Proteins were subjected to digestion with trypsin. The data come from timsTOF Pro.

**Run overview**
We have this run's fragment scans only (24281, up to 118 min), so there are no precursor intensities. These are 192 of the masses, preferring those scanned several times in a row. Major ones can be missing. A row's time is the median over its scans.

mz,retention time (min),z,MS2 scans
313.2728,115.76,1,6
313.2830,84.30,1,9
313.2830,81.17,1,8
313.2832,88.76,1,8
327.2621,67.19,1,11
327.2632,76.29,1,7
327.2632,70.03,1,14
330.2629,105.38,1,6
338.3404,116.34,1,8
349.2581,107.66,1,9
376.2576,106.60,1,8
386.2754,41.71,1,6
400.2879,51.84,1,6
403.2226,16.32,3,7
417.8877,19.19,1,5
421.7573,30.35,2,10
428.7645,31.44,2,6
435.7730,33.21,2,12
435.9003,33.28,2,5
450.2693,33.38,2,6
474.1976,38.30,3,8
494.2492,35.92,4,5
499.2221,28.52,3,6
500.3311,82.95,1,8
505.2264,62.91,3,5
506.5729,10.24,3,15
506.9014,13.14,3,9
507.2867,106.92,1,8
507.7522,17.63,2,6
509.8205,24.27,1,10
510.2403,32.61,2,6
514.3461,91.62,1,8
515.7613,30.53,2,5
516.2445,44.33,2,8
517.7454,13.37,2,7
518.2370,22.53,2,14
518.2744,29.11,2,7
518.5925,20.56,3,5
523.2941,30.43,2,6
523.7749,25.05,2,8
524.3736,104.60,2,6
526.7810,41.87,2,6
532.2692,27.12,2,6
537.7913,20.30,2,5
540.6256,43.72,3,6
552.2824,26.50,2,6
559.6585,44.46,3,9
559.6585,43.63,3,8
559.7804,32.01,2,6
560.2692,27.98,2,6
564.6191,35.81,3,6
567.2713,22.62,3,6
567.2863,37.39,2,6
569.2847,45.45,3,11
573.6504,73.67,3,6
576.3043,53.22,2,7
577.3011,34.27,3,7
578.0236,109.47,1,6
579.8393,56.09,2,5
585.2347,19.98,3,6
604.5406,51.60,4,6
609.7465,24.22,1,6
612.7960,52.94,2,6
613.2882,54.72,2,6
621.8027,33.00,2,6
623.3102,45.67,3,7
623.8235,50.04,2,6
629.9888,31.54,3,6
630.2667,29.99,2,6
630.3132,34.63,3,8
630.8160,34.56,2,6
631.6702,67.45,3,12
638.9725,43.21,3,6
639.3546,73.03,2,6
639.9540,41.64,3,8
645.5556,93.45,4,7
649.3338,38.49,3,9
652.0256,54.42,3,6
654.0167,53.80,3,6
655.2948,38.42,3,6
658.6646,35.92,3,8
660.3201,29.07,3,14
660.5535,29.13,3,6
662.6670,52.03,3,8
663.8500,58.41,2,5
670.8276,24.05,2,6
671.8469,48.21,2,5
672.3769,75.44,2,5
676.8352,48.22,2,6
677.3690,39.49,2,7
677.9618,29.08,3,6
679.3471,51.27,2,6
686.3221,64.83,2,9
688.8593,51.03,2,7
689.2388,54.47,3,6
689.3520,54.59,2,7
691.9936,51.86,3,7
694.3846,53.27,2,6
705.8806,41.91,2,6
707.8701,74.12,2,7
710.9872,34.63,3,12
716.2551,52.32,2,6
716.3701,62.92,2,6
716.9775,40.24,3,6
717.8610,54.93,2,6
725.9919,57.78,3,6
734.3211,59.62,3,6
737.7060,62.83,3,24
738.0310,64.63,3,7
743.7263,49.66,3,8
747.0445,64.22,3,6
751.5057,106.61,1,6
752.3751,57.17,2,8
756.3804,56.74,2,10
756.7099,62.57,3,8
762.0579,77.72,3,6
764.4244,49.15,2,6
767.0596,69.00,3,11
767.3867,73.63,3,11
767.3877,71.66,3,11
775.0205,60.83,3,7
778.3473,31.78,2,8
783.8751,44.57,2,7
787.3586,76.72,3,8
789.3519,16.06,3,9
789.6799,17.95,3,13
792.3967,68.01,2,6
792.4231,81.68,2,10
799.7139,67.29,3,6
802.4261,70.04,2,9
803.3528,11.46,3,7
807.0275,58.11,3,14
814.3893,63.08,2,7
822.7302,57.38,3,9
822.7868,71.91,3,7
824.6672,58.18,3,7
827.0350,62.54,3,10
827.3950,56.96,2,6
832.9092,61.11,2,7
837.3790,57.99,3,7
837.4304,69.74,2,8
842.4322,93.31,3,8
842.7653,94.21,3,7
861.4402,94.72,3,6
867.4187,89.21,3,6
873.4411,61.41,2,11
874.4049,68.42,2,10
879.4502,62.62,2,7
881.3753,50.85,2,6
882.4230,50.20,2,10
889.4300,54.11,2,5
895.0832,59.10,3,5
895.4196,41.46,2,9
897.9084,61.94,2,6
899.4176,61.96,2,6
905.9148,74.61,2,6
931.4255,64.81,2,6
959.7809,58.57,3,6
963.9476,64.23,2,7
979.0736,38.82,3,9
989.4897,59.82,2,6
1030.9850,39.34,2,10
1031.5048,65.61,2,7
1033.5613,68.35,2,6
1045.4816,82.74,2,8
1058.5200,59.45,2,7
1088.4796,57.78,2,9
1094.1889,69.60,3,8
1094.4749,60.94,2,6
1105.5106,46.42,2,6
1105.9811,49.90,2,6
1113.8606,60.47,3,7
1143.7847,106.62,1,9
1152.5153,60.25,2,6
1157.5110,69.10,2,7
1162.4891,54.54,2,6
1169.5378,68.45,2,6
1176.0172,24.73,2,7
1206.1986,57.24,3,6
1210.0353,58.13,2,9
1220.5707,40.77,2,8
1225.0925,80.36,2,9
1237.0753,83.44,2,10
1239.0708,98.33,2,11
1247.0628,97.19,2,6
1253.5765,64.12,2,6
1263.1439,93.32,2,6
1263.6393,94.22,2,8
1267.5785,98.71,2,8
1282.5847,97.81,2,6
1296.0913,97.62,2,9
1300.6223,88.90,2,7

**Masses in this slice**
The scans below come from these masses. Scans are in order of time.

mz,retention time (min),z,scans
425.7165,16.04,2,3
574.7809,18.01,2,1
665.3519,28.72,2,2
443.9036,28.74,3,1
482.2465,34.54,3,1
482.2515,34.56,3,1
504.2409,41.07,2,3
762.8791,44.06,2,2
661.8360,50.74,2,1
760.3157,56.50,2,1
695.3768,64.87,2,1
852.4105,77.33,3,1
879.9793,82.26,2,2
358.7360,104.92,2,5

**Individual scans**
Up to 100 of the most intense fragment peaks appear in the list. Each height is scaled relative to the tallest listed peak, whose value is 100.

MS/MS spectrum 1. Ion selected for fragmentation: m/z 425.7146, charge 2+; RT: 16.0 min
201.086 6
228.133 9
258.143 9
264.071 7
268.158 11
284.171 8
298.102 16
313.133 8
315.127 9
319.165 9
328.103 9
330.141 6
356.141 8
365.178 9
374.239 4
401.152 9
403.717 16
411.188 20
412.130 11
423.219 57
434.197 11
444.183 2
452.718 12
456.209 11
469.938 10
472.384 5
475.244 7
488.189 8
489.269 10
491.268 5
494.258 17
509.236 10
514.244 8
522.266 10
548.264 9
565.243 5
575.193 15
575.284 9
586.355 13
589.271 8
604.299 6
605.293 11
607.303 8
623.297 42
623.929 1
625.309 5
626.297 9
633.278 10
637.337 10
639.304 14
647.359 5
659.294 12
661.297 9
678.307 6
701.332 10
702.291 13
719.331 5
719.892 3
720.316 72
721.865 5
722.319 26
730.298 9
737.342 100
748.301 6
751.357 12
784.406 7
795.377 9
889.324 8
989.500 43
Putative IDs:
  LNEAFEK (high, 98%)
Annotation: 737.342 [y6] | 720.316 [y6-NH3] | 423.219 [y3] | 623.297 [y5] | 411.188 [b4-NH3] | 494.258 [y4] | 605.293 [y5-H2O] | 575.284 [b5] | 315.127 [int NEA] | 228.133 [b2] | 258.143 [y2-H2O] | 719.331 [y6-H2O]

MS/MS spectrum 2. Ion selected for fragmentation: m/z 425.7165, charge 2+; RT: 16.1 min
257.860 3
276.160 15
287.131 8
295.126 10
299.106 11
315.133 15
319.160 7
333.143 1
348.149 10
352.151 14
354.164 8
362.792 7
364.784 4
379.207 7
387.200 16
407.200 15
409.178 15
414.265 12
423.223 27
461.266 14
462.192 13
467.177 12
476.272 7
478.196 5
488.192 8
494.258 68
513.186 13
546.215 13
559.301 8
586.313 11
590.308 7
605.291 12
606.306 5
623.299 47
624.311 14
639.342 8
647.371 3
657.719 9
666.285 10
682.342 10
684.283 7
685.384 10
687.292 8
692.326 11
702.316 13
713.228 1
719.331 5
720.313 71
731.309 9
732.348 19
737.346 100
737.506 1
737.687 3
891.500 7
The same precursor as scan 1 and at about the same time. Shared peaks include that scan's y3, y4, y5 and y6.
Putative IDs:
  LNEAFEK (high, 99%)
Annotation: 737.346 [y6] | 720.313 [y6-NH3] | 494.258 [y4] | 623.299 [y5] | 423.223 [y3] | 276.160 [y2] | 605.291 [y5-H2O] | 687.292 [b6-NH3] | 719.331 [y6-H2O]

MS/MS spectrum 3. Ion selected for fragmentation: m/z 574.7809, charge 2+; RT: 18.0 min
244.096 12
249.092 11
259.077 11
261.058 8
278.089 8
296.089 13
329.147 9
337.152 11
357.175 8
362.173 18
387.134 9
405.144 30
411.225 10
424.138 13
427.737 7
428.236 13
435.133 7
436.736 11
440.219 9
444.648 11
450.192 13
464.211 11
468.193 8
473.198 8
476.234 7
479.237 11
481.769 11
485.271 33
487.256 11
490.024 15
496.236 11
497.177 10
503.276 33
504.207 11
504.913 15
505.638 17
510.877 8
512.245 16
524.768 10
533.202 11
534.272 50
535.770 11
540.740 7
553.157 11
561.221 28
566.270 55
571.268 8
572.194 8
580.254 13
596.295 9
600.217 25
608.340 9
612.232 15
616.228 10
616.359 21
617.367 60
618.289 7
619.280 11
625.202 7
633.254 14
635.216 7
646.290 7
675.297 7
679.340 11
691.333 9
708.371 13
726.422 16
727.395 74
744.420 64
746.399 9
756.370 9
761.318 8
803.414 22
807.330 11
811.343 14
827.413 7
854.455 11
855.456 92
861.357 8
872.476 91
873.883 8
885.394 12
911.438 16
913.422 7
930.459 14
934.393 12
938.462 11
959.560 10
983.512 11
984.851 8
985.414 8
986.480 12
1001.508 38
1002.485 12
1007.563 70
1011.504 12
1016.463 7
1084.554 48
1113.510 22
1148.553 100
Putative IDs:
  M(ox)EQQIDQIK (high, 99%)
Annotation: 1148.553 [p] | 855.456 [y7-NH3] | 872.476 [y7] | 727.395 [y6-NH3] | 744.420 [y6] | 566.270 [p-NH3^2] | 1001.508 [y8] | 503.276 [y4] | 485.271 [y4-H2O] | 405.144 [b3] | 616.359 [y5] | 726.422 [y6-H2O] | 428.236 [y7-NH3^2] | 533.202 [b4] | 259.077 [b2-H2O] | 249.092 [a2] | 854.455 [y7-H2O] | 436.736 [y7^2] | 983.512 [y8-H2O] | 387.134 [b3-H2O] | 357.175 [int QID] | 761.318 [b6] | 985.414 [b8-NH3] | 646.290 [b5] | 427.737 [y7-H2O^2] | 618.289 [a5]

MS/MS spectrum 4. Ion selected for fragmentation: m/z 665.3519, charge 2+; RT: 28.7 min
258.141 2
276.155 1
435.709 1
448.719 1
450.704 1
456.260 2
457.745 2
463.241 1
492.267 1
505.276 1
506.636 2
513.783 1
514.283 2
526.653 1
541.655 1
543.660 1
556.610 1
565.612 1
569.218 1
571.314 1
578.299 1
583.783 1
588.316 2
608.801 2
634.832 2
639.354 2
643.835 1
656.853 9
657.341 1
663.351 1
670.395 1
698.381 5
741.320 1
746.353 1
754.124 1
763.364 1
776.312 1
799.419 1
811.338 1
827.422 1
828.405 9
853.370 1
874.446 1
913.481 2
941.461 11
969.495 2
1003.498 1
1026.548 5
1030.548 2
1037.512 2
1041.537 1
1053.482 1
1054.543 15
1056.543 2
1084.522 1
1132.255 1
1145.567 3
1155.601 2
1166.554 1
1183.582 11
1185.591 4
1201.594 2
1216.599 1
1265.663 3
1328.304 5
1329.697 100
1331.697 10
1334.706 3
Putative IDs:
  IADRIEENLEK (high, 99%)
Annotation: 1329.697 [p] | 1054.543 [b9] | 941.461 [b8] | 1183.582 [b10] | 698.381 [b6] | 1026.548 [a9] | 1145.567 [y9] | 1030.548 [y8] | 608.801 [y10^2] | 1037.512 [b9-NH3] | 456.260 [b4] | 258.141 [y2-H2O] | 583.783 [b10-NH3^2] | 276.155 [y2] | 874.446 [y7] | 827.422 [b7] | 1166.554 [b10-NH3] | 1216.599 [y10]

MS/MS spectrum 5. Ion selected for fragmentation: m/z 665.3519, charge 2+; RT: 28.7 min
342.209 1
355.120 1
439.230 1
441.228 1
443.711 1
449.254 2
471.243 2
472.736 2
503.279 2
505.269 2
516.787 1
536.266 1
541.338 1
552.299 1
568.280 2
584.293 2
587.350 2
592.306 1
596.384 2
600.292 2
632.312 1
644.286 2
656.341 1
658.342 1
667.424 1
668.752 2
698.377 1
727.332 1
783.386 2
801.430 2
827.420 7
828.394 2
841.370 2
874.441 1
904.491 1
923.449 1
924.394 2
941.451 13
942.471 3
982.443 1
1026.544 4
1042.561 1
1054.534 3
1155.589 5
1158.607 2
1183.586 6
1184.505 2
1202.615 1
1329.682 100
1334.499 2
Same precursor as scan 4 and at about the same time. Shared peaks include scan 4's b6, b7, b8, b9, b10 and y7.
Putative IDs:
  IADRIEENLEK (high, 99%)
Annotation: 1329.682 [p] | 941.451 [b8] | 827.420 [b7] | 1183.586 [b10] | 1155.589 [a10] | 1026.544 [a9] | 1054.534 [b9] | 503.279 [y4] | 600.292 [y10-NH3^2] | 471.243 [b8^2] | 698.377 [b6] | 656.341 [p-H2O^2] | 923.449 [b8-H2O] | 632.312 [y5] | 552.299 [b5-NH3] | 592.306 [b10^2] | 439.230 [b4-NH3] | 874.441 [y7]

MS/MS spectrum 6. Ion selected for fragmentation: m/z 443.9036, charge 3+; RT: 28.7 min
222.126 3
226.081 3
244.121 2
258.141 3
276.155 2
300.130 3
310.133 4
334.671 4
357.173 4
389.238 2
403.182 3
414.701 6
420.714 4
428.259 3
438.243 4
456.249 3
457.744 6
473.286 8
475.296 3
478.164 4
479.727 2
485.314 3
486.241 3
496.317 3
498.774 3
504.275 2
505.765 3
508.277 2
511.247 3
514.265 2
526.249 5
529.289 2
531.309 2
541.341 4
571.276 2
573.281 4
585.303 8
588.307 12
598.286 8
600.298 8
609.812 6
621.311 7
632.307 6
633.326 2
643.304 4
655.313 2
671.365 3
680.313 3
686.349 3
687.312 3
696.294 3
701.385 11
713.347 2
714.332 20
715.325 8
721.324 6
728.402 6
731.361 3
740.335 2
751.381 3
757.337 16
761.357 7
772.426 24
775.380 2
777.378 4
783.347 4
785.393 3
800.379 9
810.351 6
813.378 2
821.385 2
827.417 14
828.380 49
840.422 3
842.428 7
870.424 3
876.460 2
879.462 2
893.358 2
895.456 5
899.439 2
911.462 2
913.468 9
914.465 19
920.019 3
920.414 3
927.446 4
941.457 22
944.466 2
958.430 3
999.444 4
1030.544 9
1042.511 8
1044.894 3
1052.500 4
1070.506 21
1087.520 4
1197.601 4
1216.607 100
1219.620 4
Same neutral mass as scan 4, in a different charge state and at about the same time. The peaks in common include that scan's b4, b7, b8, y2, y8 and y10.
Putative IDs:
  IADRIEENLEK (high, 99%)
Annotation: 1216.607 [y10] | 941.457 [b8] | 827.417 [b7] | 913.468 [a8] | 1030.544 [y8] | 600.298 [y10-NH3^2] | 761.357 [y6] | 632.307 [y5] | 573.281 [y9^2] | 438.243 [b4-H2O] | 357.173 [int ENL] | 258.141 [y2-H2O] | 456.249 [b4] | 428.259 [a4] | 276.155 [y2] | 389.238 [y3]

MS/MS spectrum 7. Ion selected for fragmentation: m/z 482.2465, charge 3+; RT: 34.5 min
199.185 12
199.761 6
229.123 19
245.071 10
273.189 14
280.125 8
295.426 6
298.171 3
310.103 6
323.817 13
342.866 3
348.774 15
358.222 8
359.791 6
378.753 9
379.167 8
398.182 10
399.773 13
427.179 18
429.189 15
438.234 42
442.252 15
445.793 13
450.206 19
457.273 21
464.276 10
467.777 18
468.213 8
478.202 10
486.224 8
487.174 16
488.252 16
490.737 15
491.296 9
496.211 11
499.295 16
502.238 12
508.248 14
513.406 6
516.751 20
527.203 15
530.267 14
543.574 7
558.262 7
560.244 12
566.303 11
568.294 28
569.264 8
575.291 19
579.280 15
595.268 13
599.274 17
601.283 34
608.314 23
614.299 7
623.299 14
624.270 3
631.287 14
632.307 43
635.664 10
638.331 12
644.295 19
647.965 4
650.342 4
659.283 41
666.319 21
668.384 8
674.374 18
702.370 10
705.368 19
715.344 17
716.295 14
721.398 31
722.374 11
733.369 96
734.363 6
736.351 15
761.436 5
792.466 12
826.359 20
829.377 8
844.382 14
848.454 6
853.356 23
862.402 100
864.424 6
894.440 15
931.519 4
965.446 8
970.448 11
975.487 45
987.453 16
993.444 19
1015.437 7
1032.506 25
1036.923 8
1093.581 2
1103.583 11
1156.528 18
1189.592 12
Putative IDs:
  LIDAGLETGHAYGK (high, 99%)
Annotation: 862.402 [y8] | 733.369 [y7] | 975.487 [y9] | 632.307 [y6] | 438.234 [y4] | 601.283 [y12-NH3^2] | 1032.506 [y10] | 516.751 [y10^2] | 575.291 [y5] | 715.344 [y7-H2O] | 488.252 [y9^2] | 429.189 [int GHAY] | 508.248 [y10-NH3^2] | 844.382 [y8-H2O] | 558.262 [y5-NH3]

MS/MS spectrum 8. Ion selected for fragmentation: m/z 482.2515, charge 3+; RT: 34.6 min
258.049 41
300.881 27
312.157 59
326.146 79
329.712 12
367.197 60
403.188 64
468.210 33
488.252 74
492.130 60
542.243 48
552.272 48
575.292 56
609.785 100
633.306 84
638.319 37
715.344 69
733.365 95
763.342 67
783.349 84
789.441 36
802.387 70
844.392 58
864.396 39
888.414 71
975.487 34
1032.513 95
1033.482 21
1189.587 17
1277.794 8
Same precursor as scan 7 and at about the same time. The peaks in common include scan 7's y5, y7, y9, y9^2 and y10.
Putative IDs:
  LIDAGLETGHAYGK (high, 99%)
Annotation: 609.785 [y12^2] | 733.365 [y7] | 1032.513 [y10] | 488.252 [y9^2] | 715.344 [y7-H2O] | 367.197 [y3] | 844.392 [y8-H2O] | 575.292 [y5] | 552.272 [y11^2] | 975.487 [y9]

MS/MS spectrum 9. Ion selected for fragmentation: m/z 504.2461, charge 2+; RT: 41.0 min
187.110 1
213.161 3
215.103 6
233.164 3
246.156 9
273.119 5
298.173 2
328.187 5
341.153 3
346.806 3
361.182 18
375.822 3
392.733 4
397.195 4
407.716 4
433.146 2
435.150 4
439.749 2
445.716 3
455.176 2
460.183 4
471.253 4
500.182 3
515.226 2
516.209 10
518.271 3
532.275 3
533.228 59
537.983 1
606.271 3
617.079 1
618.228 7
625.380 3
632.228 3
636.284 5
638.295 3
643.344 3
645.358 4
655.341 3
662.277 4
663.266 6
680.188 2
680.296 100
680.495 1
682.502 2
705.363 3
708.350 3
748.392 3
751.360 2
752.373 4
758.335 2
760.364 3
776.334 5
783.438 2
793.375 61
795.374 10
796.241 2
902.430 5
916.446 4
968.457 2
Putative IDs:
  DVLFGDDAR (high, 99%)
Annotation: 680.296 [y6] | 793.375 [y7] | 533.228 [y5] | 361.182 [y3] | 516.209 [y5-NH3] | 246.156 [y2] | 215.103 [b2] | 663.266 [y6-NH3] | 328.187 [b3] | 397.195 [y7^2] | 435.150 [int FGDD] | 662.277 [y6-H2O] | 213.161 [int VL] | 532.275 [b5] | 515.226 [y5-H2O] | 187.110 [a2]

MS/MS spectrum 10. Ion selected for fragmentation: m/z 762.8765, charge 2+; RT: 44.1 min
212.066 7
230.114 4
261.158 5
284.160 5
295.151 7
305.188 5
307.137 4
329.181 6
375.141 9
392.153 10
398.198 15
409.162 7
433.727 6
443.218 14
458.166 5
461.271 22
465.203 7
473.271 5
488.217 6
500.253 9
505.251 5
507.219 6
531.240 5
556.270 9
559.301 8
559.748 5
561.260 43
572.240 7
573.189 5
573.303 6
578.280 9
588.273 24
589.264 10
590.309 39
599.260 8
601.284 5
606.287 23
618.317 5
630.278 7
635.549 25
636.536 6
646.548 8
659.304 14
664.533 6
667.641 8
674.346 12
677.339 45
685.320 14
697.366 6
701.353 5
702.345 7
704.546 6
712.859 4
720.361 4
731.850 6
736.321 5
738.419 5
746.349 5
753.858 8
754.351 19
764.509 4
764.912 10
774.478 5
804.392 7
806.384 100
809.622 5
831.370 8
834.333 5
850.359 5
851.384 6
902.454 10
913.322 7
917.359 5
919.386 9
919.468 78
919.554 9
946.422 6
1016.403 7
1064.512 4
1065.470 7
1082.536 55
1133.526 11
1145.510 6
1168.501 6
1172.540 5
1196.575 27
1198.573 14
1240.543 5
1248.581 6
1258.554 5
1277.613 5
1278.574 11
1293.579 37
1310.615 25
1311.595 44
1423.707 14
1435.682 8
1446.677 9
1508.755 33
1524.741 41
Putative IDs:
  TLNNYIESESLNK (high, 99%)
Annotation: 806.384 [y7] | 919.468 [y8] | 1082.536 [y9] | 677.339 [y6] | 1524.741 [p] | 590.309 [y5] | 1293.579 [y11-NH3] | 1196.575 [y10] | 1310.615 [y11] | 588.273 [b5-H2O] | 606.287 [b5] | 461.271 [y4] | 1423.707 [y12] | 443.218 [b4] | 589.264 [b5-NH3] | 902.454 [y8-NH3] | 392.153 [int NNY] | 702.345 [b6-NH3] | 329.181 [b3] | 261.158 [y2] | 701.353 [b6-H2O] | 1064.512 [y9-H2O]

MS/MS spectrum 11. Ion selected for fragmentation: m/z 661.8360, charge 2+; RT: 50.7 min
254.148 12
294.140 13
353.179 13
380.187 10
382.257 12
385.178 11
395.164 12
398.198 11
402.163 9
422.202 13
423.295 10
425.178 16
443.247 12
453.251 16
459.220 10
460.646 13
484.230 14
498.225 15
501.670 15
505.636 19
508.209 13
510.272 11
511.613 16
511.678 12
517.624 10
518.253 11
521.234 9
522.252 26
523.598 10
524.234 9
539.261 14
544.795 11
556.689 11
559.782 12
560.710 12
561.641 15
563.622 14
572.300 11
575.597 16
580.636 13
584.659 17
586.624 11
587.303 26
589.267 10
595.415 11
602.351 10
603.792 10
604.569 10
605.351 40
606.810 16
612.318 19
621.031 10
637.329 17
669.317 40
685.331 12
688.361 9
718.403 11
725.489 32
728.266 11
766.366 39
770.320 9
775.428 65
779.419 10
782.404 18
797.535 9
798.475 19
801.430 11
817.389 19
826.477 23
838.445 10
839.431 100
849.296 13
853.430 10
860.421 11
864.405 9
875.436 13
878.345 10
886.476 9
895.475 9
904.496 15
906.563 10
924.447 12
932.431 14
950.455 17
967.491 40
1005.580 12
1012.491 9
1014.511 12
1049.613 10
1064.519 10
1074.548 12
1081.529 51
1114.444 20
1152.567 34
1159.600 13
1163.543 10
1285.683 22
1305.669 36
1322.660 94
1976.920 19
Putative IDs:
  VAANQGLFDLM(ox)K (high, 99%)
Annotation: 839.431 [y7] | 775.428 [y7-CH4SO] | 1081.529 [y9] | 669.317 [y5] | 967.491 [y8] | 1152.567 [y10] | 522.252 [y4] | 612.318 [y11^2] | 782.404 [y6] | 950.455 [y8-NH3] | 637.329 [b7-NH3] | 1159.600 [y11-CH4SO] | 801.430 [b8] | 603.792 [y11-NH3^2] | 1064.519 [y9-NH3] | 1012.491 [b10-NH3]

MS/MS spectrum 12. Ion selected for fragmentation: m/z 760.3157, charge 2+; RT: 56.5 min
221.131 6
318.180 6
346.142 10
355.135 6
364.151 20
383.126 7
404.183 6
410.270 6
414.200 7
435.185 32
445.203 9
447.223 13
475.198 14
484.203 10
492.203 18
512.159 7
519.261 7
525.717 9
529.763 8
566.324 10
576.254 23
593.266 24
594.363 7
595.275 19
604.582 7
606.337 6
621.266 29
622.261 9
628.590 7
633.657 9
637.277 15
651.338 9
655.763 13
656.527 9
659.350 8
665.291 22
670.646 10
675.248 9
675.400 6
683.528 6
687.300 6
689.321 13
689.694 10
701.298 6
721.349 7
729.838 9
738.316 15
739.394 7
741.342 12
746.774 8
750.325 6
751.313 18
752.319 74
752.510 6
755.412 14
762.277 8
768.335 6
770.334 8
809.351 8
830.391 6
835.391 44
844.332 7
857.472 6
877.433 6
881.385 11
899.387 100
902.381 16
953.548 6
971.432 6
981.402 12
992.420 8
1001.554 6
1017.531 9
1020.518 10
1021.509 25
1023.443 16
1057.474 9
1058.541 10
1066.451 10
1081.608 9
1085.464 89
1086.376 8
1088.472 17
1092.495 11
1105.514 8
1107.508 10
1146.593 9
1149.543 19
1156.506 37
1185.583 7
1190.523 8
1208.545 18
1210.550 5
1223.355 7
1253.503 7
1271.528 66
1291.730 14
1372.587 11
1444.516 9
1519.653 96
Putative IDs:
  FTDAWFSM(ox)AGAGDK (fairly high, 90%)
Annotation: 899.387 [y9] | 1519.653 [p] | 1085.464 [y10] | 752.319 [y8] | 1271.528 [y12] | 835.391 [y9-CH4SO] | 1156.506 [y11] | 435.185 [b4] | 621.266 [b5] | 593.266 [a5] | 665.291 [y7] | 364.151 [b3] | 751.313 [p-H2O^2] | 447.223 [y5] | 1372.587 [y13] | 881.385 [y9-H2O] | 346.142 [b3-H2O] | 1253.503 [y12-H2O] | 221.131 [a2] | 768.335 [b6] | 750.325 [b6-H2O]

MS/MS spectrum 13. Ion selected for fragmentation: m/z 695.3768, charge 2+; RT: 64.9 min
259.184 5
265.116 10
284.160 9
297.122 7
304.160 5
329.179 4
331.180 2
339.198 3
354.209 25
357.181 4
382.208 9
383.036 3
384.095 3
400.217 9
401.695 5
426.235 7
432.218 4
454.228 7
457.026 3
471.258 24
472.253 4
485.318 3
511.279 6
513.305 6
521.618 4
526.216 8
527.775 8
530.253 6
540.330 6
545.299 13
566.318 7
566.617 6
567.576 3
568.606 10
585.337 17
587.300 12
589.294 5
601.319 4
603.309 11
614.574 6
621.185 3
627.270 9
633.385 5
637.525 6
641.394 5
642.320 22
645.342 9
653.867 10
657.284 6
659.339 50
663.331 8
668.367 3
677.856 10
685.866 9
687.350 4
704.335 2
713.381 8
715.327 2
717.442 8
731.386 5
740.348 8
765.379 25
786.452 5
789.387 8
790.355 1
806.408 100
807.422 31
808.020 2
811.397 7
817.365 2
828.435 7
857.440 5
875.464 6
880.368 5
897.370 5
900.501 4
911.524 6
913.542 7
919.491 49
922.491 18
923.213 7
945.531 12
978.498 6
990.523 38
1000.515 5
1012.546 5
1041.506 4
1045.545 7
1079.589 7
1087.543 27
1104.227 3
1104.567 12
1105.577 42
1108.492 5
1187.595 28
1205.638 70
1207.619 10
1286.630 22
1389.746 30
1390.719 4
Putative IDs:
  ALTNALFNLQER (high, 99%)
Annotation: 806.408 [y6] | 1205.638 [y10] | 659.339 [y5] | 919.491 [y7] | 990.523 [y8] | 1187.595 [y10-H2O] | 1087.543 [y9-NH3] | 471.258 [b5] | 642.320 [y5-NH3] | 545.299 [y4] | 1104.567 [y9] | 603.309 [y10^2] | 400.217 [b4] | 382.208 [b4-H2O] | 789.387 [y6-NH3] | 713.381 [b7-H2O] | 454.228 [b5-NH3] | 566.318 [b6-H2O] | 828.435 [b8-NH3] | 304.160 [y2] | 432.218 [y3] | 329.179 [int LTN]

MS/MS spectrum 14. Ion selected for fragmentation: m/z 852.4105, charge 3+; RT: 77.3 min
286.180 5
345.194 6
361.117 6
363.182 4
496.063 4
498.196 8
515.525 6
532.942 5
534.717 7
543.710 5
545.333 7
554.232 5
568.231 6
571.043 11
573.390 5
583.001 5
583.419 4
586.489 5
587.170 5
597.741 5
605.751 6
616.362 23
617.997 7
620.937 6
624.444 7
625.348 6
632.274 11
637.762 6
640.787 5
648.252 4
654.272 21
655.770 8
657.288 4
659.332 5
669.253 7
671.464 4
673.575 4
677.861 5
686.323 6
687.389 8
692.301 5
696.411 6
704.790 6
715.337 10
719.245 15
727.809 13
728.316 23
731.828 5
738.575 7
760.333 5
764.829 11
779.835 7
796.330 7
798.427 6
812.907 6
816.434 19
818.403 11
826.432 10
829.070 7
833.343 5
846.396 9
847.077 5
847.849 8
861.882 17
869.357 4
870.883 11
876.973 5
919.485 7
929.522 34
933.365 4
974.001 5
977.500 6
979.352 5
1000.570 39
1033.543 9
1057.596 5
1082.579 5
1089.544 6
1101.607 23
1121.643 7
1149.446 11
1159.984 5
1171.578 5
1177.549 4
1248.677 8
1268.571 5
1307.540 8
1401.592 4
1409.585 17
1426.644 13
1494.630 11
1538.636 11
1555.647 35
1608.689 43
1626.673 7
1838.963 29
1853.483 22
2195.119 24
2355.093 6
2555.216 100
Putative IDs:
  AEC(cam)ENNPNHQLFTALEAAELVGK (high, 99%)
Annotation: 2555.216 [p] | 1608.689 [b14-H2O] | 1000.570 [y10] | 1555.647 [b13] | 929.522 [y9] | 2195.119 [y20] | 728.316 [b12^2 isotope] | 1101.607 [y11] | 616.362 [y6] | 654.272 [b11^2] | 816.434 [y8] | 861.882 [b15-NH3^2] | 727.809 [b12^2] | 1538.636 [b13-NH3] | 1033.543 [y19^2] | 846.396 [p-H2O^3] | 1307.540 [b11] | 687.389 [y7] | 1248.677 [y12] | 545.333 [y5] | 1626.673 [b14] | 919.485 [y17^2] | 2355.093 [y21] | 1089.544 [y20-NH3^2] | 798.427 [y8-H2O] | 361.117 [b3] | 286.180 [y3-NH3] | 587.170 [b5-NH3] | 597.741 [b10^2]

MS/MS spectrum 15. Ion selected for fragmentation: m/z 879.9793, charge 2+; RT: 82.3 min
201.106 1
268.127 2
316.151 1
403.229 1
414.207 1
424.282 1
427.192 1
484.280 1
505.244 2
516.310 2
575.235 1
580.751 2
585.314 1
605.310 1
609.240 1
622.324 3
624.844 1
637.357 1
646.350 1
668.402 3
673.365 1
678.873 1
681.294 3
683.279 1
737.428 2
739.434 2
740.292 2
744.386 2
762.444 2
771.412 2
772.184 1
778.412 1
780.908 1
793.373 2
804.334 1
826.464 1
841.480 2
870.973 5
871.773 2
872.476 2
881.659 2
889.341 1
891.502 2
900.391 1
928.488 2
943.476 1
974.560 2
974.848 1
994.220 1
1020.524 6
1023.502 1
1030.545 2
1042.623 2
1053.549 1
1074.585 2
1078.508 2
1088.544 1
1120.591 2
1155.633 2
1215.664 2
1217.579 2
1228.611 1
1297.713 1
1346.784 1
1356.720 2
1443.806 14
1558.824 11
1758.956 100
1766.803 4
Putative IDs:
  SLDPVKVEIDFINAAK (high, 99%)
Annotation: 1758.956 [p] | 1443.806 [y13] | 1558.824 [y14] | 1020.524 [y9] | 870.973 [p-H2O^2] | 622.324 [b11^2] | 771.412 [b14^2] | 516.310 [y5] | 891.502 [y8] | 1356.720 [b12] | 739.434 [b7] | 678.873 [b12^2] | 316.151 [b3] | 646.350 [y6-NH3] | 403.229 [y4] | 778.412 [y7] | 1346.784 [y12]

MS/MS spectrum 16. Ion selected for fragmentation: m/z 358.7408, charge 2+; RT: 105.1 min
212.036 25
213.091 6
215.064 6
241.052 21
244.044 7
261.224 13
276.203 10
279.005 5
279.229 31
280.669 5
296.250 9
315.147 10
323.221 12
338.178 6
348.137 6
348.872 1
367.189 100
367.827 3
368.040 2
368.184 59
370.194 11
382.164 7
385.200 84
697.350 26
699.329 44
Putative IDs: unidentified

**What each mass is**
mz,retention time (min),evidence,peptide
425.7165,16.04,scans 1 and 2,LNEAFEK
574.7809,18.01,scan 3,M(ox)EQQIDQIK
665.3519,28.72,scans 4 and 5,IADRIEENLEK
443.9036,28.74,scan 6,IADRIEENLEK
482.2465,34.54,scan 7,LIDAGLETGHAYGK
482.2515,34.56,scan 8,LIDAGLETGHAYGK
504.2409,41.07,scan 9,DVLFGDDAR
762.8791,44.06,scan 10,TLNNYIESESLNK
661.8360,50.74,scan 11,VAANQGLFDLM(ox)K
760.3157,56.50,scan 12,FTDAWFSM(ox)AGAGDK
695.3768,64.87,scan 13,ALTNALFNLQER
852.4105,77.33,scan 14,AEC(cam)ENNPNHQLFTALEAAELVGK
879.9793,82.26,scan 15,SLDPVKVEIDFINAAK
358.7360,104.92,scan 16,unknown